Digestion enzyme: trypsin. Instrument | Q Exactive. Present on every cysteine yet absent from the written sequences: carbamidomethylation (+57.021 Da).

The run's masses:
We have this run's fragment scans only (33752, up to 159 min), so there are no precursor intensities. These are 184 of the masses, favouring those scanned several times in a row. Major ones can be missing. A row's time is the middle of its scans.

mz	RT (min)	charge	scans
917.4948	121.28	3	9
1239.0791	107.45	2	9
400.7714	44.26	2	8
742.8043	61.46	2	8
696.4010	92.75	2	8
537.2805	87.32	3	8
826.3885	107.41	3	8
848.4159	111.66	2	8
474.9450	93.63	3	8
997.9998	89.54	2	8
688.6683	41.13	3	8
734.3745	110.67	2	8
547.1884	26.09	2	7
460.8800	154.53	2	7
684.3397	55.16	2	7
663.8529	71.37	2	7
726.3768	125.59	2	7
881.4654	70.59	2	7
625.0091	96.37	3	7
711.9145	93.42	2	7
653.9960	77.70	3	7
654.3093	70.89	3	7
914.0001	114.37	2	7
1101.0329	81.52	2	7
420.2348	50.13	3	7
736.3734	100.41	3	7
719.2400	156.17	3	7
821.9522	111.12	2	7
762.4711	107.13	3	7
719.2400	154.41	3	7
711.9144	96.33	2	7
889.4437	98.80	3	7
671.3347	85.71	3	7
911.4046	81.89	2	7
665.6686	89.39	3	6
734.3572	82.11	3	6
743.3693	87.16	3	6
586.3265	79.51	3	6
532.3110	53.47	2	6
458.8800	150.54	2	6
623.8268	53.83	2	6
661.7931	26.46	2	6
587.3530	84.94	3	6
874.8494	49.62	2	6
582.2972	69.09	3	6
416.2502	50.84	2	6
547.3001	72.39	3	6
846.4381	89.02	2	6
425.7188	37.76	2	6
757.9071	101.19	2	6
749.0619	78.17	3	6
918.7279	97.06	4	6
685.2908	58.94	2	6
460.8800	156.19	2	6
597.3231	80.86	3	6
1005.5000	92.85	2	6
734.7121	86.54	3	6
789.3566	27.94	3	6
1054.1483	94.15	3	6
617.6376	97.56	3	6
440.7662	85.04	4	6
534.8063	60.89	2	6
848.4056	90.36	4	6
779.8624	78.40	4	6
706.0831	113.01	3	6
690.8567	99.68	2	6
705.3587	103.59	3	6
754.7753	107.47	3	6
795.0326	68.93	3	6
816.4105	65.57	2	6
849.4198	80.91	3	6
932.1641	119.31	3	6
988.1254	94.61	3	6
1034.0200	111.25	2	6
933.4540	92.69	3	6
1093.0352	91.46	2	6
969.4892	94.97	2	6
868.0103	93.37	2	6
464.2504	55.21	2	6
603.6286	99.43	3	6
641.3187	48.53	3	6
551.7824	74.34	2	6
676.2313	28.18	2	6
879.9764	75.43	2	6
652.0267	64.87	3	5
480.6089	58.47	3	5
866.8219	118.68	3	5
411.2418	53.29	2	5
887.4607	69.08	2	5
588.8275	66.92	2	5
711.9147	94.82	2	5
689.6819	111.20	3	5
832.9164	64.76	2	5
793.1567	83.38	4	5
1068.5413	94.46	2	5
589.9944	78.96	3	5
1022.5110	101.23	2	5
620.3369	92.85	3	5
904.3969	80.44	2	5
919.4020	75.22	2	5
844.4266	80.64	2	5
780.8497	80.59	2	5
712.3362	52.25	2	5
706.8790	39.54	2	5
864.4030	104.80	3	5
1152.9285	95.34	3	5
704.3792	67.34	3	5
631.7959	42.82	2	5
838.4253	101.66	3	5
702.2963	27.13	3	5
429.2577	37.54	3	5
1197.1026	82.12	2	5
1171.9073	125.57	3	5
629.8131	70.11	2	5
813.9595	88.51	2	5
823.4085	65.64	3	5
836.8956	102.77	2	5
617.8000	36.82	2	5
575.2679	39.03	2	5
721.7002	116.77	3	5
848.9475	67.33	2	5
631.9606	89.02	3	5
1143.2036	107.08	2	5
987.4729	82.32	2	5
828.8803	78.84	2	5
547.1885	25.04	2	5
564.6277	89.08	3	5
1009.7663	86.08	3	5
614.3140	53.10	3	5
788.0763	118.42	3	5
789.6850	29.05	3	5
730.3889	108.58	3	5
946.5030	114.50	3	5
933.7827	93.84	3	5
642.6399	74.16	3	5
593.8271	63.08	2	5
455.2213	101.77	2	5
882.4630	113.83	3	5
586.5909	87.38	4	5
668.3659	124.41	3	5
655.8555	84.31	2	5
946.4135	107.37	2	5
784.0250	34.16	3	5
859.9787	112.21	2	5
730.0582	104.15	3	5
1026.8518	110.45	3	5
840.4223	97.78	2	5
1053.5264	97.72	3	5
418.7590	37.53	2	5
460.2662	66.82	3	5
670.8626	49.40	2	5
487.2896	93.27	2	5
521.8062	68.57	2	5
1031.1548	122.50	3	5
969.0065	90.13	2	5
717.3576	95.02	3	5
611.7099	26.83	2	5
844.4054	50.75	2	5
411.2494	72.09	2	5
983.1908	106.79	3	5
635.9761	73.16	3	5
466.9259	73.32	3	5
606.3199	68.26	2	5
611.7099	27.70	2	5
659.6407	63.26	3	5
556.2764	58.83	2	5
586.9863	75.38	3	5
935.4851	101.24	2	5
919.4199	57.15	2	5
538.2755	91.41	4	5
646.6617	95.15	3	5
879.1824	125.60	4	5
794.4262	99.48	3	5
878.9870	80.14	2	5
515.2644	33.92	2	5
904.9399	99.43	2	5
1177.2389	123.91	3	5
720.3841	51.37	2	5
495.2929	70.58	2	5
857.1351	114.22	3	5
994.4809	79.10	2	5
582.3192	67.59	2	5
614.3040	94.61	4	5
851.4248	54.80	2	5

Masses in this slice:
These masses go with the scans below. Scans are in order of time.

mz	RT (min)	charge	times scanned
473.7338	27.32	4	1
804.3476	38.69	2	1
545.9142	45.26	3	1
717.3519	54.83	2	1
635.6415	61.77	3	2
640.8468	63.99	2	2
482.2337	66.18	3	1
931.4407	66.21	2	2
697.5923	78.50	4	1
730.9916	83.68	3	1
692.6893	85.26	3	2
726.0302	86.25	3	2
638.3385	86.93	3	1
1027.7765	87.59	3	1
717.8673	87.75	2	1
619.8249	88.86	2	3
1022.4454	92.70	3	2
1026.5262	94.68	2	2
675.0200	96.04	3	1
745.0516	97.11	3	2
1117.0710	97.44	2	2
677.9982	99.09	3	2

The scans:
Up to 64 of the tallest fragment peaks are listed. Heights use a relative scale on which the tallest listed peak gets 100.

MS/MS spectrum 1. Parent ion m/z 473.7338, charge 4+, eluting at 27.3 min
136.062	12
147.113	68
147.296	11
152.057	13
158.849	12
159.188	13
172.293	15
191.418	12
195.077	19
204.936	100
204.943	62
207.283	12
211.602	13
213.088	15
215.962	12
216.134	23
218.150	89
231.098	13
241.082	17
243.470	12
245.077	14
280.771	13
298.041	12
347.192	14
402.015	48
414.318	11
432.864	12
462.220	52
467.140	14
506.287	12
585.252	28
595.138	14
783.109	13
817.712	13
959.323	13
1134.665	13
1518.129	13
Fragment ions: -
Proposed peptide: no peptide assigned

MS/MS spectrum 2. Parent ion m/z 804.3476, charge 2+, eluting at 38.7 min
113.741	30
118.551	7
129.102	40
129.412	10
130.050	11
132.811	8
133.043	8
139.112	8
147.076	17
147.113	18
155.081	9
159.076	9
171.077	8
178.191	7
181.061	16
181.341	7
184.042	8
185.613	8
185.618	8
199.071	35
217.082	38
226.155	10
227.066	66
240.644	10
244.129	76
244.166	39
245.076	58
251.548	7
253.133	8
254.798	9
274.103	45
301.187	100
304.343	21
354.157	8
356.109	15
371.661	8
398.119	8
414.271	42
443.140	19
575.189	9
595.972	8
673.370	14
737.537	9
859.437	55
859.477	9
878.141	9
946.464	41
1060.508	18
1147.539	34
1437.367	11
Fragment ions: 129.102 y1-H2O, 133.043 immonium C(cam), 147.113 y1, 155.081 internal GP, 217.082 a2, 226.155 y2-H2O, 227.066 b2-H2O, 244.166 y2, 245.076 b2, 274.103 internal SGE, 301.187 y3, 356.109 b3-H2O, 414.271 y4, 443.140 b4-H2O, 673.370 y6, 859.437 y8, 946.464 y9, 1060.508 y10, 1147.539 y11
Proposed peptide: EDESSNSGECVLGPK
Confidence: 99%
Lower-ranked matches: n/a

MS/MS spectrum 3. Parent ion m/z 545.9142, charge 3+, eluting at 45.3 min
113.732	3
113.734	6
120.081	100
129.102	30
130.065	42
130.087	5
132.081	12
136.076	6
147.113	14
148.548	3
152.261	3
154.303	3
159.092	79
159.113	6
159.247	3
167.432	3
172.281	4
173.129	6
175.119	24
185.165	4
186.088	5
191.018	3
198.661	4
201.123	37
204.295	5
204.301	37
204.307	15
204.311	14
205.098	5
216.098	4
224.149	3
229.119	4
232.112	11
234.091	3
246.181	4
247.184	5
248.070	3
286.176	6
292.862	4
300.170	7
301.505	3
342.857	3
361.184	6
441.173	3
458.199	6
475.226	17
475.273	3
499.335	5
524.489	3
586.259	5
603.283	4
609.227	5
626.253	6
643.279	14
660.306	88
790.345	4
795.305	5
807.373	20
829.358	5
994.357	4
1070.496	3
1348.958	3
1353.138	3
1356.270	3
Fragment ions: 120.081 immonium F, 159.092 immonium W, 175.119 y1, 186.088 internal GQ, 205.098 internal FG, 361.184 y3, 458.199 y4-NH3, 475.226 y4, 586.259 y5-NH3, 603.283 y5, 626.253 b6-NH3, 643.279 b6, 660.306 y6, 790.345 y7-NH3, 807.373 y7, 829.358 b7
Proposed peptide: KNDNGNWFGQNGER
Confidence: 99%
Lower-ranked matches: n/a

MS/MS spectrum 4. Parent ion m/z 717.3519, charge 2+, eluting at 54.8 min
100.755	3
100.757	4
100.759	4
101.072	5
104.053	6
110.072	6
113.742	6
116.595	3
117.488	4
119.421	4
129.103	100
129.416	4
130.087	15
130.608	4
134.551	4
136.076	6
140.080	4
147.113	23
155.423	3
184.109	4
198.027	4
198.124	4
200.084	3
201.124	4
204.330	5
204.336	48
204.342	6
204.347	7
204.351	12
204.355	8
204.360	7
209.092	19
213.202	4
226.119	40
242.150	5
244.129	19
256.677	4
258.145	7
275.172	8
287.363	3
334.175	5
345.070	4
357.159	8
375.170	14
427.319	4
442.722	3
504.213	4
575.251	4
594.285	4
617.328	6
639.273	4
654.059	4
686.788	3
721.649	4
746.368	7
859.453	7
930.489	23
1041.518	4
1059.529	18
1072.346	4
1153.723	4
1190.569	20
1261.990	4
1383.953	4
Fragment ions: 101.072 immonium Q, 104.053 immonium M, 129.103 y1-H2O, 130.087 y1-NH3, 147.113 y1, 226.119 b2-H2O, 244.129 b2, 258.145 y2-NH3, 275.172 y2, 357.159 b3-H2O, 375.170 b3, 504.213 b4, 575.251 b5, 617.328 y5, 746.368 y6, 859.453 y7, 930.489 y8, 1041.518 y9-H2O, 1059.529 y9, 1190.569 y10
Proposed peptide: DKMEALENDLQK
Confidence: 99%
Lower-ranked matches: n/a

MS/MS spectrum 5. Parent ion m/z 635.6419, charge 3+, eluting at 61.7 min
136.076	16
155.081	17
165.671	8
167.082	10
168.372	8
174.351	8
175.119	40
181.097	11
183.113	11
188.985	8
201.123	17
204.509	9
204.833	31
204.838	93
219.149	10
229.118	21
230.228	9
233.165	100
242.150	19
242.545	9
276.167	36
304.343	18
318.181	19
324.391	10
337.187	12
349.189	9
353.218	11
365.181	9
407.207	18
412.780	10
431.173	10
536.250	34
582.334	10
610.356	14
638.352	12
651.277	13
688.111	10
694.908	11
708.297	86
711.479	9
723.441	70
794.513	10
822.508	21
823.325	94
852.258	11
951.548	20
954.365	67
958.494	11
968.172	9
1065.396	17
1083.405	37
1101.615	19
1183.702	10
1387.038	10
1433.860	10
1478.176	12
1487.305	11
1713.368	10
Fragment ions: 155.081 internal GP, 175.119 y1, 201.123 internal VE-CO, 229.118 internal VE, 276.167 y2, 353.218 b7-H2O 2+, 407.207 y3, 536.250 y4, 651.277 y5, 708.297 y6, 723.441 b7, 794.513 a8, 822.508 b8, 823.325 y7, 951.548 b9, 954.365 y8, 1065.396 y9-H2O, 1083.405 y9
Proposed peptide: IKVEGPVVEMDGDEMTR
Confidence: 99%
Lower-ranked matches: n/a

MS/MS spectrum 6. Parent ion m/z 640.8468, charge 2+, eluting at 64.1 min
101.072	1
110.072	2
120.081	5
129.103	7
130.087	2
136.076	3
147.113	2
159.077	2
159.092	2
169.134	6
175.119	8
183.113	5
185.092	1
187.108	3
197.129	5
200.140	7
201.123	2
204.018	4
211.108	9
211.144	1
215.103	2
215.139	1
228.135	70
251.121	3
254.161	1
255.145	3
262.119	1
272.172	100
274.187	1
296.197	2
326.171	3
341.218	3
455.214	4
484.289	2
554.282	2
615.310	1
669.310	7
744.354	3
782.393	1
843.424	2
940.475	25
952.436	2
Fragment ions: 169.134 internal PV-CO, 175.119 y1, 187.108 internal VD-CO, 197.129 internal PV, 200.140 a2, 211.108 b2-NH3, 211.144 internal IP, 215.103 internal VD, 228.135 b2, 254.161 y2-H2O, 255.145 y2-NH3, 272.172 y2, 326.171 internal PVE, 341.218 b3, 455.214 internal PVEE, 554.282 internal PVEEV, 615.310 y5, 669.310 internal PVEEVD, 744.354 y6, 843.424 y7, 940.475 y8
Proposed peptide: LNIPVEEVDPR
Confidence: 99%
Lower-ranked matches: n/a

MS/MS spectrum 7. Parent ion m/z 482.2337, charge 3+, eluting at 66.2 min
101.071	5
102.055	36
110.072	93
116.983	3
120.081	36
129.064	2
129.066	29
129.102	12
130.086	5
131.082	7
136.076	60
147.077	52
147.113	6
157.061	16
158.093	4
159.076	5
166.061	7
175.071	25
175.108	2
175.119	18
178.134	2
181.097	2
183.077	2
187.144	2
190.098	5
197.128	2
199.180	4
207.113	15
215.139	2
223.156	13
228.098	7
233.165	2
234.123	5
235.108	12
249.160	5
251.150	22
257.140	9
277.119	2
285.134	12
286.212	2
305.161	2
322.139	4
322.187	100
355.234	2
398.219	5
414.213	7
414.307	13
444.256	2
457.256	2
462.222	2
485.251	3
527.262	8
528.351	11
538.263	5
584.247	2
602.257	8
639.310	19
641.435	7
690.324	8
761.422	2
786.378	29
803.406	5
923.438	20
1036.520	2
Fragment ions: 110.072 immonium H, 120.081 immonium F, 131.082 internal SA-CO, 136.076 immonium Y, 147.077 a2, 157.061 b2-H2O, 158.093 y1-NH3, 159.076 internal SA, 175.071 b2, 175.119 y1, 207.113 internal AY-CO, 223.156 internal IH-CO, 228.098 b3-H2O, 235.108 internal AY, 251.150 internal IH, 257.140 internal HF-CO, 285.134 internal HF, 305.161 y2-NH3, 322.139 internal SAY, 322.187 y2, 398.219 internal IHF, 414.213 internal YIH, 462.222 y7 2+, 485.251 internal AYIH, 538.263 y4, 639.310 y5, 786.378 y6, 923.438 y7, 1036.520 y8
Proposed peptide: SSAYIHFTTDFR
Confidence: 99%
Lower-ranked matches: n/a

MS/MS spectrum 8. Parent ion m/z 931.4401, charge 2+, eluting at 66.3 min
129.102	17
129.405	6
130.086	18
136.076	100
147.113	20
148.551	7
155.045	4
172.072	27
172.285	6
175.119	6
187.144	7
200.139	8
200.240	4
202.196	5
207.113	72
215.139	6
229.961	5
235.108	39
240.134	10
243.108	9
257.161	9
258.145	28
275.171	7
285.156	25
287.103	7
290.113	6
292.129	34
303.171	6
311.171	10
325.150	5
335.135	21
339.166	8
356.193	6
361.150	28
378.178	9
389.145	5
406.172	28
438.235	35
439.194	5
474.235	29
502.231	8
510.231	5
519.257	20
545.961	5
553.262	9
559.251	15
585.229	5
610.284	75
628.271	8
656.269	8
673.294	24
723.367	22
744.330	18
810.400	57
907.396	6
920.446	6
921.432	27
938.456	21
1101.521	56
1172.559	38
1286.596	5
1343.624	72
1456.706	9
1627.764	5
Fragment ions: 129.102 y1-H2O, 130.086 y1-NH3, 136.076 immonium Y, 147.113 y1, 172.072 internal GN, 207.113 a2, 235.108 b2, 243.108 internal GNA, 257.161 y2-H2O, 258.145 y2-NH3, 275.171 y2, 285.156 internal GNL, 292.129 b3, 335.135 internal YGN, 356.193 internal LGNA, 378.178 a4, 389.145 b4-NH3, 406.172 b4, 438.235 y3, 502.231 b5-NH3, 519.257 b5, 553.262 y4, 559.251 b6-NH3, 610.284 y5, 673.294 b7-NH3, 723.367 y6, 744.330 b8-NH3, 810.400 y7, 907.396 b9-NH3, 920.446 y8-H2O, 921.432 y8-NH3, 938.456 y8, 1101.521 y9, 1172.559 y10, 1286.596 y11, 1343.624 y12, 1456.706 y13, 1627.764 y15
Proposed peptide: AYGNLGNAYQSLGDYQK
Confidence: 99%
Lower-ranked matches: n/a

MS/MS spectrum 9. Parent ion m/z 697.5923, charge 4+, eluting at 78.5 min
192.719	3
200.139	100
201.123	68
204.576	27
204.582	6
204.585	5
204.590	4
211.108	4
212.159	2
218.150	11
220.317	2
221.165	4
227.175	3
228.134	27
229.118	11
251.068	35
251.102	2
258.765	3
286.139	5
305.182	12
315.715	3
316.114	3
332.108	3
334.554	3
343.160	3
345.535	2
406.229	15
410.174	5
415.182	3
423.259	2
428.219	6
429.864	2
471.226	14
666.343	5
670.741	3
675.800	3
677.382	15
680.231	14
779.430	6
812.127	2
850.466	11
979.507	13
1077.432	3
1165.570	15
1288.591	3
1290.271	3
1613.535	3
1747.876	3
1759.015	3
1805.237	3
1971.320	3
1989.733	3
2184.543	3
Fragment ions: 200.139 a2, 201.123 y2-NH3, 211.108 b2-NH3, 218.150 y2, 228.134 b2, 229.118 internal LD, 305.182 y3, 332.108 internal DDT, 343.160 b3, 406.229 y4, 677.382 y7
Proposed peptide: NLDDTIDDGRLREEFSAYGTITSAK
Confidence: 90%
Lower-ranked matches: n/a

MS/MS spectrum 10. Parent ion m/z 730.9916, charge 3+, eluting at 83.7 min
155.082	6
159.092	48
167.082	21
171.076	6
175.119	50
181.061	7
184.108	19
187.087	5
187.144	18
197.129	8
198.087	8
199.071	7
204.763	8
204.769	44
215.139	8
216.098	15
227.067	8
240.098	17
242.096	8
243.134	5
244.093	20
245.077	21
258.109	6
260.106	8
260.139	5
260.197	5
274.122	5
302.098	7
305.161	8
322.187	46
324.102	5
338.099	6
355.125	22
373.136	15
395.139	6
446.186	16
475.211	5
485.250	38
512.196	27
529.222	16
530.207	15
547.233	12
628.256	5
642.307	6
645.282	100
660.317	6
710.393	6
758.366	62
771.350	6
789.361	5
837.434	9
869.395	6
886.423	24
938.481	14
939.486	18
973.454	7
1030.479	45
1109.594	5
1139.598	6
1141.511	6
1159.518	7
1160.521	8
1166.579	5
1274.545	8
Fragment ions: 159.092 immonium W, 175.119 y1, 187.144 internal TL-CO, 197.129 internal TL-H2O, 198.087 internal SQ-H2O, 215.139 internal TL, 216.098 internal SQ, 227.067 internal DE-H2O, 240.098 internal EQ-H2O, 242.096 b2-H2O, 243.134 internal LE, 244.093 internal QD, 245.077 internal DE, 258.109 internal EQ, 260.106 b2, 274.122 internal IC, 302.098 internal DEG, 305.161 y2-NH3, 322.187 y2, 324.102 internal CY, 355.125 internal EQD-H2O, 373.136 internal EQD, 446.186 b3, 485.250 y3, 529.222 b4-H2O, 530.207 b4-NH3, 547.233 b4, 628.256 y4-NH3, 642.307 b5-H2O, 645.282 y4, 660.317 b5, 758.366 y5, 771.350 b6-H2O, 789.361 b6, 869.395 y6-NH3, 886.423 y6, 973.454 y7, 1030.479 y8, 1141.511 y9-H2O, 1159.518 y9, 1160.521 y9 M+1, 1274.545 y10
Proposed peptide: QMWTLEQDEGSQICYFR
Confidence: 99%
Lower-ranked matches: n/a

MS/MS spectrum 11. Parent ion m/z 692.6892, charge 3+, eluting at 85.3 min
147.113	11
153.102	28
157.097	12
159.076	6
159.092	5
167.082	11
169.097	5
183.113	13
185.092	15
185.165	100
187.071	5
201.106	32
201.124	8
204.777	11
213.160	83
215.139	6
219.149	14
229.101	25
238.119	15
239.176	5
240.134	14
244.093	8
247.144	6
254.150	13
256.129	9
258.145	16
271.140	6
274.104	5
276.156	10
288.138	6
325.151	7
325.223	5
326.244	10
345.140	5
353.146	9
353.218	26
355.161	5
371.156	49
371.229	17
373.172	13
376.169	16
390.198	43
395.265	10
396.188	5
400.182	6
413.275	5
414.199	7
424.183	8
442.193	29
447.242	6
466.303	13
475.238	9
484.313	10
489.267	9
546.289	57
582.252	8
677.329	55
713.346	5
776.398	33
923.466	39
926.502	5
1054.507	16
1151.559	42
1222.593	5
Fragment ions: 147.113 y1, 157.097 internal GV, 159.076 internal SA, 167.082 internal PS-H2O, 169.097 internal AP, 183.113 internal IS-H2O, 185.092 internal PS, 185.165 a2, 187.071 internal AD, 201.106 internal PM-CO, 201.124 internal IS, 213.160 b2, 219.149 internal FV-CO, 229.101 internal PM, 238.119 internal SAP-H2O, 244.093 internal NE, 247.144 internal FV, 256.129 internal SAP, 258.145 y2-H2O, 271.140 internal GVN, 274.104 internal SAD, 276.156 y2, 288.138 internal VMG, 326.244 b3, 345.140 internal SADA, 355.161 internal ADAP, 371.156 internal PSAD, 373.172 y3-NH3, 376.169 internal PMF, 390.198 y3, 395.265 b4-H2O, 400.182 internal GVNE, 413.275 b4, 442.193 internal PSADA, 466.303 b5-H2O, 475.238 internal PMFV, 484.313 b5, 489.267 y4, 546.289 y5, 677.329 y6, 776.398 y7, 923.466 y8, 1054.507 y9, 1151.559 y10, 1222.593 y11
Proposed peptide: VIISAPSADAPMFVMGVNEK
Confidence: 99%
Lower-ranked matches: n/a

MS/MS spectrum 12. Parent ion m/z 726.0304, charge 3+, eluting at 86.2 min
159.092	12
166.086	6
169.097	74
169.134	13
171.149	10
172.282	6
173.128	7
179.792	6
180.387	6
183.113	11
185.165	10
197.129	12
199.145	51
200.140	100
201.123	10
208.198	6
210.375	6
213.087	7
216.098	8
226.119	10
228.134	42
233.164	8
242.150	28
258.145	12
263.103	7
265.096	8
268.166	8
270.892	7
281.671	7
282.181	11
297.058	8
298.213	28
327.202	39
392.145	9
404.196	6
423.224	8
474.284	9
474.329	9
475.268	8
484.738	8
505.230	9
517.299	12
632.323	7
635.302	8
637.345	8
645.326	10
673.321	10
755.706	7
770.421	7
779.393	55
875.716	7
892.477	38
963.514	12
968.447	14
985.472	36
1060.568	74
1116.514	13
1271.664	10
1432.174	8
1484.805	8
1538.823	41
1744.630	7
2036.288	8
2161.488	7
Fragment ions: 242.150 b2, 258.145 y2-NH3, 282.181 internal PAI, 392.145 internal FDE, 474.284 b4-H2O, 475.268 b4-NH3, 505.230 internal IFDE, 517.299 y4, 632.323 y5, 637.345 b5-H2O, 673.321 internal PAIFDE, 779.393 y6, 892.477 y7, 963.514 y8, 968.447 b8-NH3, 985.472 b8, 1060.568 y9, 1116.514 b9
Proposed peptide: QILHYSNEMPAIFDELQK
Confidence: 90%
Lower-ranked matches: n/a

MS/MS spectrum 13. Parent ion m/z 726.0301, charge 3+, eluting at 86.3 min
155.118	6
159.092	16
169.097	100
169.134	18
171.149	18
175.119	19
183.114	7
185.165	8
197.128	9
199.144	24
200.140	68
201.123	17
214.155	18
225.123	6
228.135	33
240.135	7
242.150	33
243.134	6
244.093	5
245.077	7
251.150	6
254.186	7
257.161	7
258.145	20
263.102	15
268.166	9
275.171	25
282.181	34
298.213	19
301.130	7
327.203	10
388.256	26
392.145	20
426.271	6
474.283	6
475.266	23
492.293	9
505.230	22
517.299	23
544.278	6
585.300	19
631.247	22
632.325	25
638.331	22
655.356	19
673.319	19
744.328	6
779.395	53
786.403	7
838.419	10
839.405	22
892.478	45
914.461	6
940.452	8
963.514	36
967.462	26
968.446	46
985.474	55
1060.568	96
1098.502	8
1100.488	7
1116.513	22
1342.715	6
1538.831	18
Same precursor as scan 12 and at about the same time. Shared peaks include that scan's b8, b9, y4, y5, y6, y7, y8 and y9.
Fragment ions: 169.097 internal PA, 214.155 a2, 225.123 b2-NH3, 242.150 b2, 243.134 internal EL, 244.093 internal NE, 245.077 internal DE, 251.150 internal LH, 257.161 y2-H2O, 258.145 y2-NH3, 263.102 internal FD, 275.171 y2, 282.181 internal PAI, 301.130 internal HY, 388.256 y3, 392.145 internal FDE, 474.283 b4-H2O, 475.266 b4-NH3, 492.293 b4, 505.230 internal IFDE, 517.299 y4, 544.278 internal PAIFD, 632.325 y5, 638.331 b5-NH3, 655.356 b5, 673.319 internal PAIFDE, 779.395 y6, 838.419 b7-H2O, 839.405 b7-NH3, 892.478 y7, 963.514 y8, 967.462 b8-H2O, 968.446 b8-NH3, 985.474 b8, 1060.568 y9, 1098.502 b9-H2O, 1116.513 b9
Proposed peptide: QILHYSNEMPAIFDELQK
Confidence: 99%
Lower-ranked matches: n/a

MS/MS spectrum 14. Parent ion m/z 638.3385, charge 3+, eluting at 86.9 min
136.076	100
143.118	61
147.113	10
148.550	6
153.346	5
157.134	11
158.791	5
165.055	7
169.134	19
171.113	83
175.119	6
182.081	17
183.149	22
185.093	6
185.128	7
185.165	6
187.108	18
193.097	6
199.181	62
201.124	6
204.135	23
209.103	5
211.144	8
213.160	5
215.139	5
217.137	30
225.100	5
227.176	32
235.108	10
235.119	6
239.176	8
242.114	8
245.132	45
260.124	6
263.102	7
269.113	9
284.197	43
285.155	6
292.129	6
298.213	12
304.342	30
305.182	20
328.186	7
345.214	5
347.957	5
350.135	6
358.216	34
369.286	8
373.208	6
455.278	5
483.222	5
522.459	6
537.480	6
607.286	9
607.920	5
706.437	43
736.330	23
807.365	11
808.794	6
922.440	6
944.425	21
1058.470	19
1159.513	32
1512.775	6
Fragment ions: 143.118 a2, 147.113 y1, 171.113 b2, 187.108 y2-NH3, 204.135 y2, 284.197 b3, 298.213 internal AIL, 305.182 y3, 358.216 internal ILM, 607.286 y6, 736.330 y7, 807.365 y8, 944.425 y9, 1058.470 y10, 1159.513 y11
Proposed peptide: VAILMLLTNHAEMGNTGK
Confidence: 99%
Lower-ranked matches: n/a

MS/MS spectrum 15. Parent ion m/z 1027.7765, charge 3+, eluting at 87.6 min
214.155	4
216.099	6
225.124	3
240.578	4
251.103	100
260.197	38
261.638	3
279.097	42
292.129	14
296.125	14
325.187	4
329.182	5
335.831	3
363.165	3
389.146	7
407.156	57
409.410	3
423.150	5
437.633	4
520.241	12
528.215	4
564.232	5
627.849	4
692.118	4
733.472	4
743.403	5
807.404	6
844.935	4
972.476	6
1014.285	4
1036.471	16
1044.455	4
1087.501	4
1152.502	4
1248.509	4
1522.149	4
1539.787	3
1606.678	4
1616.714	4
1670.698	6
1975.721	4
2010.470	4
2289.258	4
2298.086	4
Fragment ions: 216.099 internal TN, 251.103 a2, 260.197 y2, 279.097 b2, 292.129 internal YQ, 329.182 internal LTN, 389.146 b3-H2O, 407.156 b3, 520.241 b4, 743.403 y6-CH4SO, 807.404 y6, 972.476 y9-CH4SO, 1036.471 y9, 1087.501 y10-CH4SO, 1248.509 y11-H2O, 1606.678 y14-CH4SO
Proposed peptide: DYQLTNIDDGYLCLMDDGGDM(ox)REDLK
Confidence: 90%
Lower-ranked matches: n/a

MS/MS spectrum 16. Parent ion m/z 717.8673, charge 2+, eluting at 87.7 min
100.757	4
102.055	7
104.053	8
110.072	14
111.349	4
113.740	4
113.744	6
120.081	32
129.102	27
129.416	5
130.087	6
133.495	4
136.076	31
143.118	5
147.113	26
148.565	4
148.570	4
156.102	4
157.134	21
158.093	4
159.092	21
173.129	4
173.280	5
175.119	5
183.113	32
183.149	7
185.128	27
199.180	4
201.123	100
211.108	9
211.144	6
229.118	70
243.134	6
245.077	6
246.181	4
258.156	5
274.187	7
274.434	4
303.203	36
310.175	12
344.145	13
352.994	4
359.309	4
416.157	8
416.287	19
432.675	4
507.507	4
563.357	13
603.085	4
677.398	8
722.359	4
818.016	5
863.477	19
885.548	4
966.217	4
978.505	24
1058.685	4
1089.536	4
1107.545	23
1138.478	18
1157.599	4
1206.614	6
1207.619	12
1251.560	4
Fragment ions: 102.055 a1, 120.081 immonium F, 129.102 y1-H2O, 130.087 y1-NH3, 147.113 y1, 159.092 immonium W, 201.123 a2, 211.108 b2-H2O, 229.118 b2, 245.077 internal ED, 246.181 y2, 303.203 y3, 310.175 b3-H2O, 344.145 internal VED, 416.157 internal DWN, 416.287 y4, 563.357 y5, 677.398 y6, 863.477 y7, 978.505 y8, 1089.536 y9-H2O, 1107.545 y9, 1206.614 y10
Proposed peptide: EVVEDWNFLGVK
Confidence: 99%
Lower-ranked matches: n/a

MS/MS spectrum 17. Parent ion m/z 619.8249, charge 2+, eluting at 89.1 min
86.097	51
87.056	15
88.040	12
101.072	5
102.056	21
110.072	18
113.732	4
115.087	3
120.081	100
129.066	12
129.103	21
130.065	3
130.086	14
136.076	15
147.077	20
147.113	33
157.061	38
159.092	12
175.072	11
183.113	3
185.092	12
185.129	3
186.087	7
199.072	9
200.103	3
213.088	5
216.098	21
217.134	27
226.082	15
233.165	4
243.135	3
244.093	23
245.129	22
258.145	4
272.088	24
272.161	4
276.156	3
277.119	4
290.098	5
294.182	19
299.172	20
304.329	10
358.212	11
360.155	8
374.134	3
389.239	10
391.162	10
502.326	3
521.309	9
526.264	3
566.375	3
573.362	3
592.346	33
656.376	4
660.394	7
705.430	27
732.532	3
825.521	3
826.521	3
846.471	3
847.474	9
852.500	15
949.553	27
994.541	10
Fragment ions: 86.097 immonium L/I, 87.056 immonium N, 88.040 immonium D, 120.081 immonium F, 129.103 y1-H2O, 130.086 y1-NH3, 147.077 a2, 147.113 y1, 157.061 b2-H2O, 175.072 b2, 185.092 internal DP-CO, 185.129 internal IA, 186.087 internal AN, 213.088 internal DP, 217.134 internal PF-CO, 245.129 internal PF, 272.088 b3-H2O, 290.098 b3, 294.182 y2, 299.172 internal IAN, 358.212 internal PFI, 360.155 internal DPF, 521.309 y4, 592.346 y5, 656.376 internal PFIANL, 705.430 y6, 852.500 y7, 949.553 y8
Proposed peptide: SSDPFIANLFK
Confidence: 99%
Lower-ranked matches: n/a

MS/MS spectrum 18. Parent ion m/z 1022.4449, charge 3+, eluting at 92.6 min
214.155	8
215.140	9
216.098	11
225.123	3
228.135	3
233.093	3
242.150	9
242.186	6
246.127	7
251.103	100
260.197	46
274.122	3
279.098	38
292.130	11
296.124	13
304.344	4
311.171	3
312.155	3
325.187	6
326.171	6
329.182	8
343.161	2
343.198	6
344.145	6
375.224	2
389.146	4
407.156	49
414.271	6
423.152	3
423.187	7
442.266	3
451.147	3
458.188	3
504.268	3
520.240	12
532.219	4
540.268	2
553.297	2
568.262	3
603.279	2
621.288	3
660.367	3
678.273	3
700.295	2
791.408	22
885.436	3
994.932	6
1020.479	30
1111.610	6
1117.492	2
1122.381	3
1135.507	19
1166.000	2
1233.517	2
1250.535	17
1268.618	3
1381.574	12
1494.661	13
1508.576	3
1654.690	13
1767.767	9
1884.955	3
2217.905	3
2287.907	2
Relative to scan 15, the neutral mass is about 15.99 Da lighter. Shared peaks include scan 15's b2, b3, b4 and y2. Moved by the same mass: that scan's y6 to 791.408, y9 to 1020.479.
Fragment ions: 214.155 internal QL-CO, 215.140 internal LT, 216.098 internal TN, 228.135 internal NI, 242.150 internal QL, 242.186 y2-H2O, 246.127 internal LC-CO, 251.103 a2, 260.197 y2, 274.122 internal LC, 279.098 b2, 292.130 internal YQ, 311.171 internal LTN-H2O, 325.187 internal QLT-H2O, 329.182 internal LTN, 343.161 internal NID, 343.198 internal QLT, 344.145 internal IDD, 375.224 y3, 389.146 b3-H2O, 407.156 b3, 442.266 internal LTNI, 451.147 internal DDGY, 458.188 internal NIDD, 504.268 y4, 520.240 b4, 532.219 internal DMRE, 568.262 y10 2+, 603.279 b5-H2O, 621.288 b5, 660.367 y5, 791.408 y6, 1020.479 y9, 1166.000 y20 2+, 1233.517 y11-NH3, 1250.535 y11, 1381.574 y12, 1494.661 y13, 1654.690 y14, 1767.767 y15, 2217.905 y19
Proposed peptide: DYQLTNIDDGYLCLMDDGGDMREDLK
Confidence: 99%
Lower-ranked matches: n/a

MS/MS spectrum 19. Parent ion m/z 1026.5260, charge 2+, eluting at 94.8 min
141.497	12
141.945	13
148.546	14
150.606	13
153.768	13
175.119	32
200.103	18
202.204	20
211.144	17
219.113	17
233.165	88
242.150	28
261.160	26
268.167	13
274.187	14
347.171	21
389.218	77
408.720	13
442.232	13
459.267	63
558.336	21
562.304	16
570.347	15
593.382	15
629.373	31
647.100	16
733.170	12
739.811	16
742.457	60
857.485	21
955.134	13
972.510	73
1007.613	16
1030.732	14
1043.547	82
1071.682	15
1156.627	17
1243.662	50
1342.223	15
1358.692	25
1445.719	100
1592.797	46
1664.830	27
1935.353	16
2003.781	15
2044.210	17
Fragment ions: 175.119 y1, 200.103 internal QA, 219.113 internal AF, 233.165 a2, 242.150 internal LQ, 261.160 b2, 274.187 y2, 347.171 internal QAF, 389.218 b3, 459.267 y4, 558.336 y5, 629.373 y6, 742.457 y7, 857.485 y8, 972.510 y9, 1043.547 y10, 1156.627 y11, 1243.662 y12, 1358.692 y13, 1445.719 y14, 1592.797 y15, 1664.830 b16
Proposed peptide: FLQAFSDSLADDIAVANVR
Confidence: 99%
Lower-ranked matches: n/a

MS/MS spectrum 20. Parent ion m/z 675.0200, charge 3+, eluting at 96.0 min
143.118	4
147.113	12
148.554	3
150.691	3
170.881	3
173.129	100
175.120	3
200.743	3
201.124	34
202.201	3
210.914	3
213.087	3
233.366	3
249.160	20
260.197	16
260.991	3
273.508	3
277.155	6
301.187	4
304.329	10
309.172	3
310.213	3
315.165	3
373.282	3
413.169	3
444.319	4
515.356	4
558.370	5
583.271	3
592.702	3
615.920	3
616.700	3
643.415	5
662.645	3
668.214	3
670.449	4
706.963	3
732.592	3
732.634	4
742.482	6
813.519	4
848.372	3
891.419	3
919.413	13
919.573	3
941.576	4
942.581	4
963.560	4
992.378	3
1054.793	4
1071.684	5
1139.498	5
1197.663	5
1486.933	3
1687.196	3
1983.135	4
Fragment ions: 147.113 y1, 173.129 a2, 201.124 b2, 260.197 y2, 315.165 b3, 373.282 y3, 444.319 y4, 515.356 y5, 643.415 y6, 742.482 y7, 813.519 y8, 848.372 b8, 891.419 a9, 919.413 b9, 941.576 y10, 942.581 y10 M+1, 1139.498 b11
Proposed peptide: SINPDEAVAYGAAVQAAILK with a sodium ion in place of a proton (+21.982 Da); the site is not settled
Confidence: 90%
Lower-ranked matches: n/a

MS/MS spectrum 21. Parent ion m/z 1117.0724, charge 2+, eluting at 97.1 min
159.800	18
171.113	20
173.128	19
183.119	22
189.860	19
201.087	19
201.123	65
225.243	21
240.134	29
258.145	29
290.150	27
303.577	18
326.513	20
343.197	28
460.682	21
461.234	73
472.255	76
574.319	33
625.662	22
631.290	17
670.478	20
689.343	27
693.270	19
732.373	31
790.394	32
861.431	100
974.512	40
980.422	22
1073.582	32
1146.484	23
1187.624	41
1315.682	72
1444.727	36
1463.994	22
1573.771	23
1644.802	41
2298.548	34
Fragment ions: 171.113 b2, 173.128 internal SL-CO, 201.087 internal AE, 201.123 internal SL, 240.134 b3-H2O, 258.145 b3, 290.150 internal AFA, 461.234 y4, 574.319 y5, 689.343 y6, 790.394 y7, 861.431 y8, 974.512 y9, 1073.582 y10, 1187.624 y11, 1315.682 y13, 1444.727 y14, 1573.771 y15, 1644.802 y16
Proposed peptide: AVSLAFAEEGANVLATDINAEK
Confidence: 99%
Lower-ranked matches: n/a

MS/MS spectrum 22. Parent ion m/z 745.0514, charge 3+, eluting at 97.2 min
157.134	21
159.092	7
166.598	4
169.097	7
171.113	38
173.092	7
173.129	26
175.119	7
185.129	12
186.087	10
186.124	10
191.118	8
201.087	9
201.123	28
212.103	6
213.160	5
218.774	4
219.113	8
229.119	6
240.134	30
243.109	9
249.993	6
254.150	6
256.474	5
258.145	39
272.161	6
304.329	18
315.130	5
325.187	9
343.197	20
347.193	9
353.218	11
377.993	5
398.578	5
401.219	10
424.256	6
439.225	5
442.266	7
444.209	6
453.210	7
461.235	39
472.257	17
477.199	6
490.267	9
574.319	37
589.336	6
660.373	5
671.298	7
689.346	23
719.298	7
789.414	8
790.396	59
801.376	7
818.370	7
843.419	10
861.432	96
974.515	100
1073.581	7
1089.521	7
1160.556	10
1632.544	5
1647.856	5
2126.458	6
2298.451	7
Same neutral mass as scan 21, at another charge and at about the same time. Recurring here: scan 21's b3, y4, y5, y6, y7, y8, y9 and y10.
Fragment ions: 157.134 internal LA-CO, 171.113 b2, 173.092 internal AT, 173.129 internal SL-CO, 185.129 internal LA, 186.087 internal AN, 191.118 internal AF-CO, 201.087 internal AE, 201.123 internal SL, 213.160 internal VL, 219.113 internal AF, 229.119 internal DI, 240.134 b3-H2O, 243.109 internal GAN, 254.150 internal SLA-H2O, 258.145 b3, 272.161 internal SLA, 315.130 internal NAE, 347.193 y3, 353.218 b4-H2O, 424.256 b5-H2O, 442.266 b5, 444.209 y4-NH3, 461.235 y4, 477.199 internal FAEE, 574.319 y5, 589.336 b6, 660.373 b7, 689.346 y6, 789.414 b8, 790.396 y7, 843.419 y8-H2O, 861.432 y8, 974.515 y9, 1073.581 y10, 1160.556 b12
Proposed peptide: AVSLAFAEEGANVLATDINAEK
Confidence: 99%
Lower-ranked matches: n/a

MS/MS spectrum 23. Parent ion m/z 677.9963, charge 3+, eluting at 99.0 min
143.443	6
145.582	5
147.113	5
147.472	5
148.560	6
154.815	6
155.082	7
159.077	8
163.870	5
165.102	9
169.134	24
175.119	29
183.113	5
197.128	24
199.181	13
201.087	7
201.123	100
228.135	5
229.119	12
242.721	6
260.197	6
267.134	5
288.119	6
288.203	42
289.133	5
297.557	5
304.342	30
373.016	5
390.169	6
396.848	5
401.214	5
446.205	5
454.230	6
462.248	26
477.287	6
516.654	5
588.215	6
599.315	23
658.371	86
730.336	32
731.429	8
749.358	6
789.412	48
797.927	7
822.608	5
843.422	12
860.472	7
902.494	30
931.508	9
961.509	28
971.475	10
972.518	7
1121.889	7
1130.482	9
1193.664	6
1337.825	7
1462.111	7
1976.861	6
Fragment ions: 169.134 internal PV-CO, 175.119 y1, 197.128 internal PV, 201.123 a2, 228.135 internal NL, 229.119 b2, 289.133 y2-NH3, 462.248 y4, 588.215 b5, 658.371 y6, 789.412 y7, 902.494 y8, 1130.482 b10
Proposed peptide: DIEDDIDSNLLMPVGVMR
Confidence: 90%
Lower-ranked matches: n/a

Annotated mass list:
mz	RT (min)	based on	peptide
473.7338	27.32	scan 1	unknown
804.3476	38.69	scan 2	EDESSNSGECVLGPK
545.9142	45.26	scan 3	KNDNGNWFGQNGER
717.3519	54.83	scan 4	DKMEALENDLQK
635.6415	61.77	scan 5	IKVEGPVVEMDGDEMTR
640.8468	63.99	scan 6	LNIPVEEVDPR
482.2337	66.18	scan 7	SSAYIHFTTDFR
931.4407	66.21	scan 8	AYGNLGNAYQSLGDYQK
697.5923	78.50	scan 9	NLDDTIDDGRLREEFSAYGTITSAK
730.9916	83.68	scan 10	QMWTLEQDEGSQICYFR
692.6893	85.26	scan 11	VIISAPSADAPMFVMGVNEK
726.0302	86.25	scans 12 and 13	QILHYSNEMPAIFDELQK
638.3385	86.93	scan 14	VAILMLLTNHAEMGNTGK
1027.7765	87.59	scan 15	DYQLTNIDDGYLCLMDDGGDM(ox)REDLK
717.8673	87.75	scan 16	EVVEDWNFLGVK
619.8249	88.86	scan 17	SSDPFIANLFK
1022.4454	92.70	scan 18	DYQLTNIDDGYLCLMDDGGDMREDLK
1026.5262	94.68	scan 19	FLQAFSDSLADDIAVANVR
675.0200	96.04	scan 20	SINPDEAVAYGAAVQAAILK with a sodium ion in place of a proton (+21.982 Da); the site is not settled
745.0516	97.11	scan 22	AVSLAFAEEGANVLATDINAEK
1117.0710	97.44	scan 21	AVSLAFAEEGANVLATDINAEK
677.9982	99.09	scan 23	DIEDDIDSNLLMPVGVMR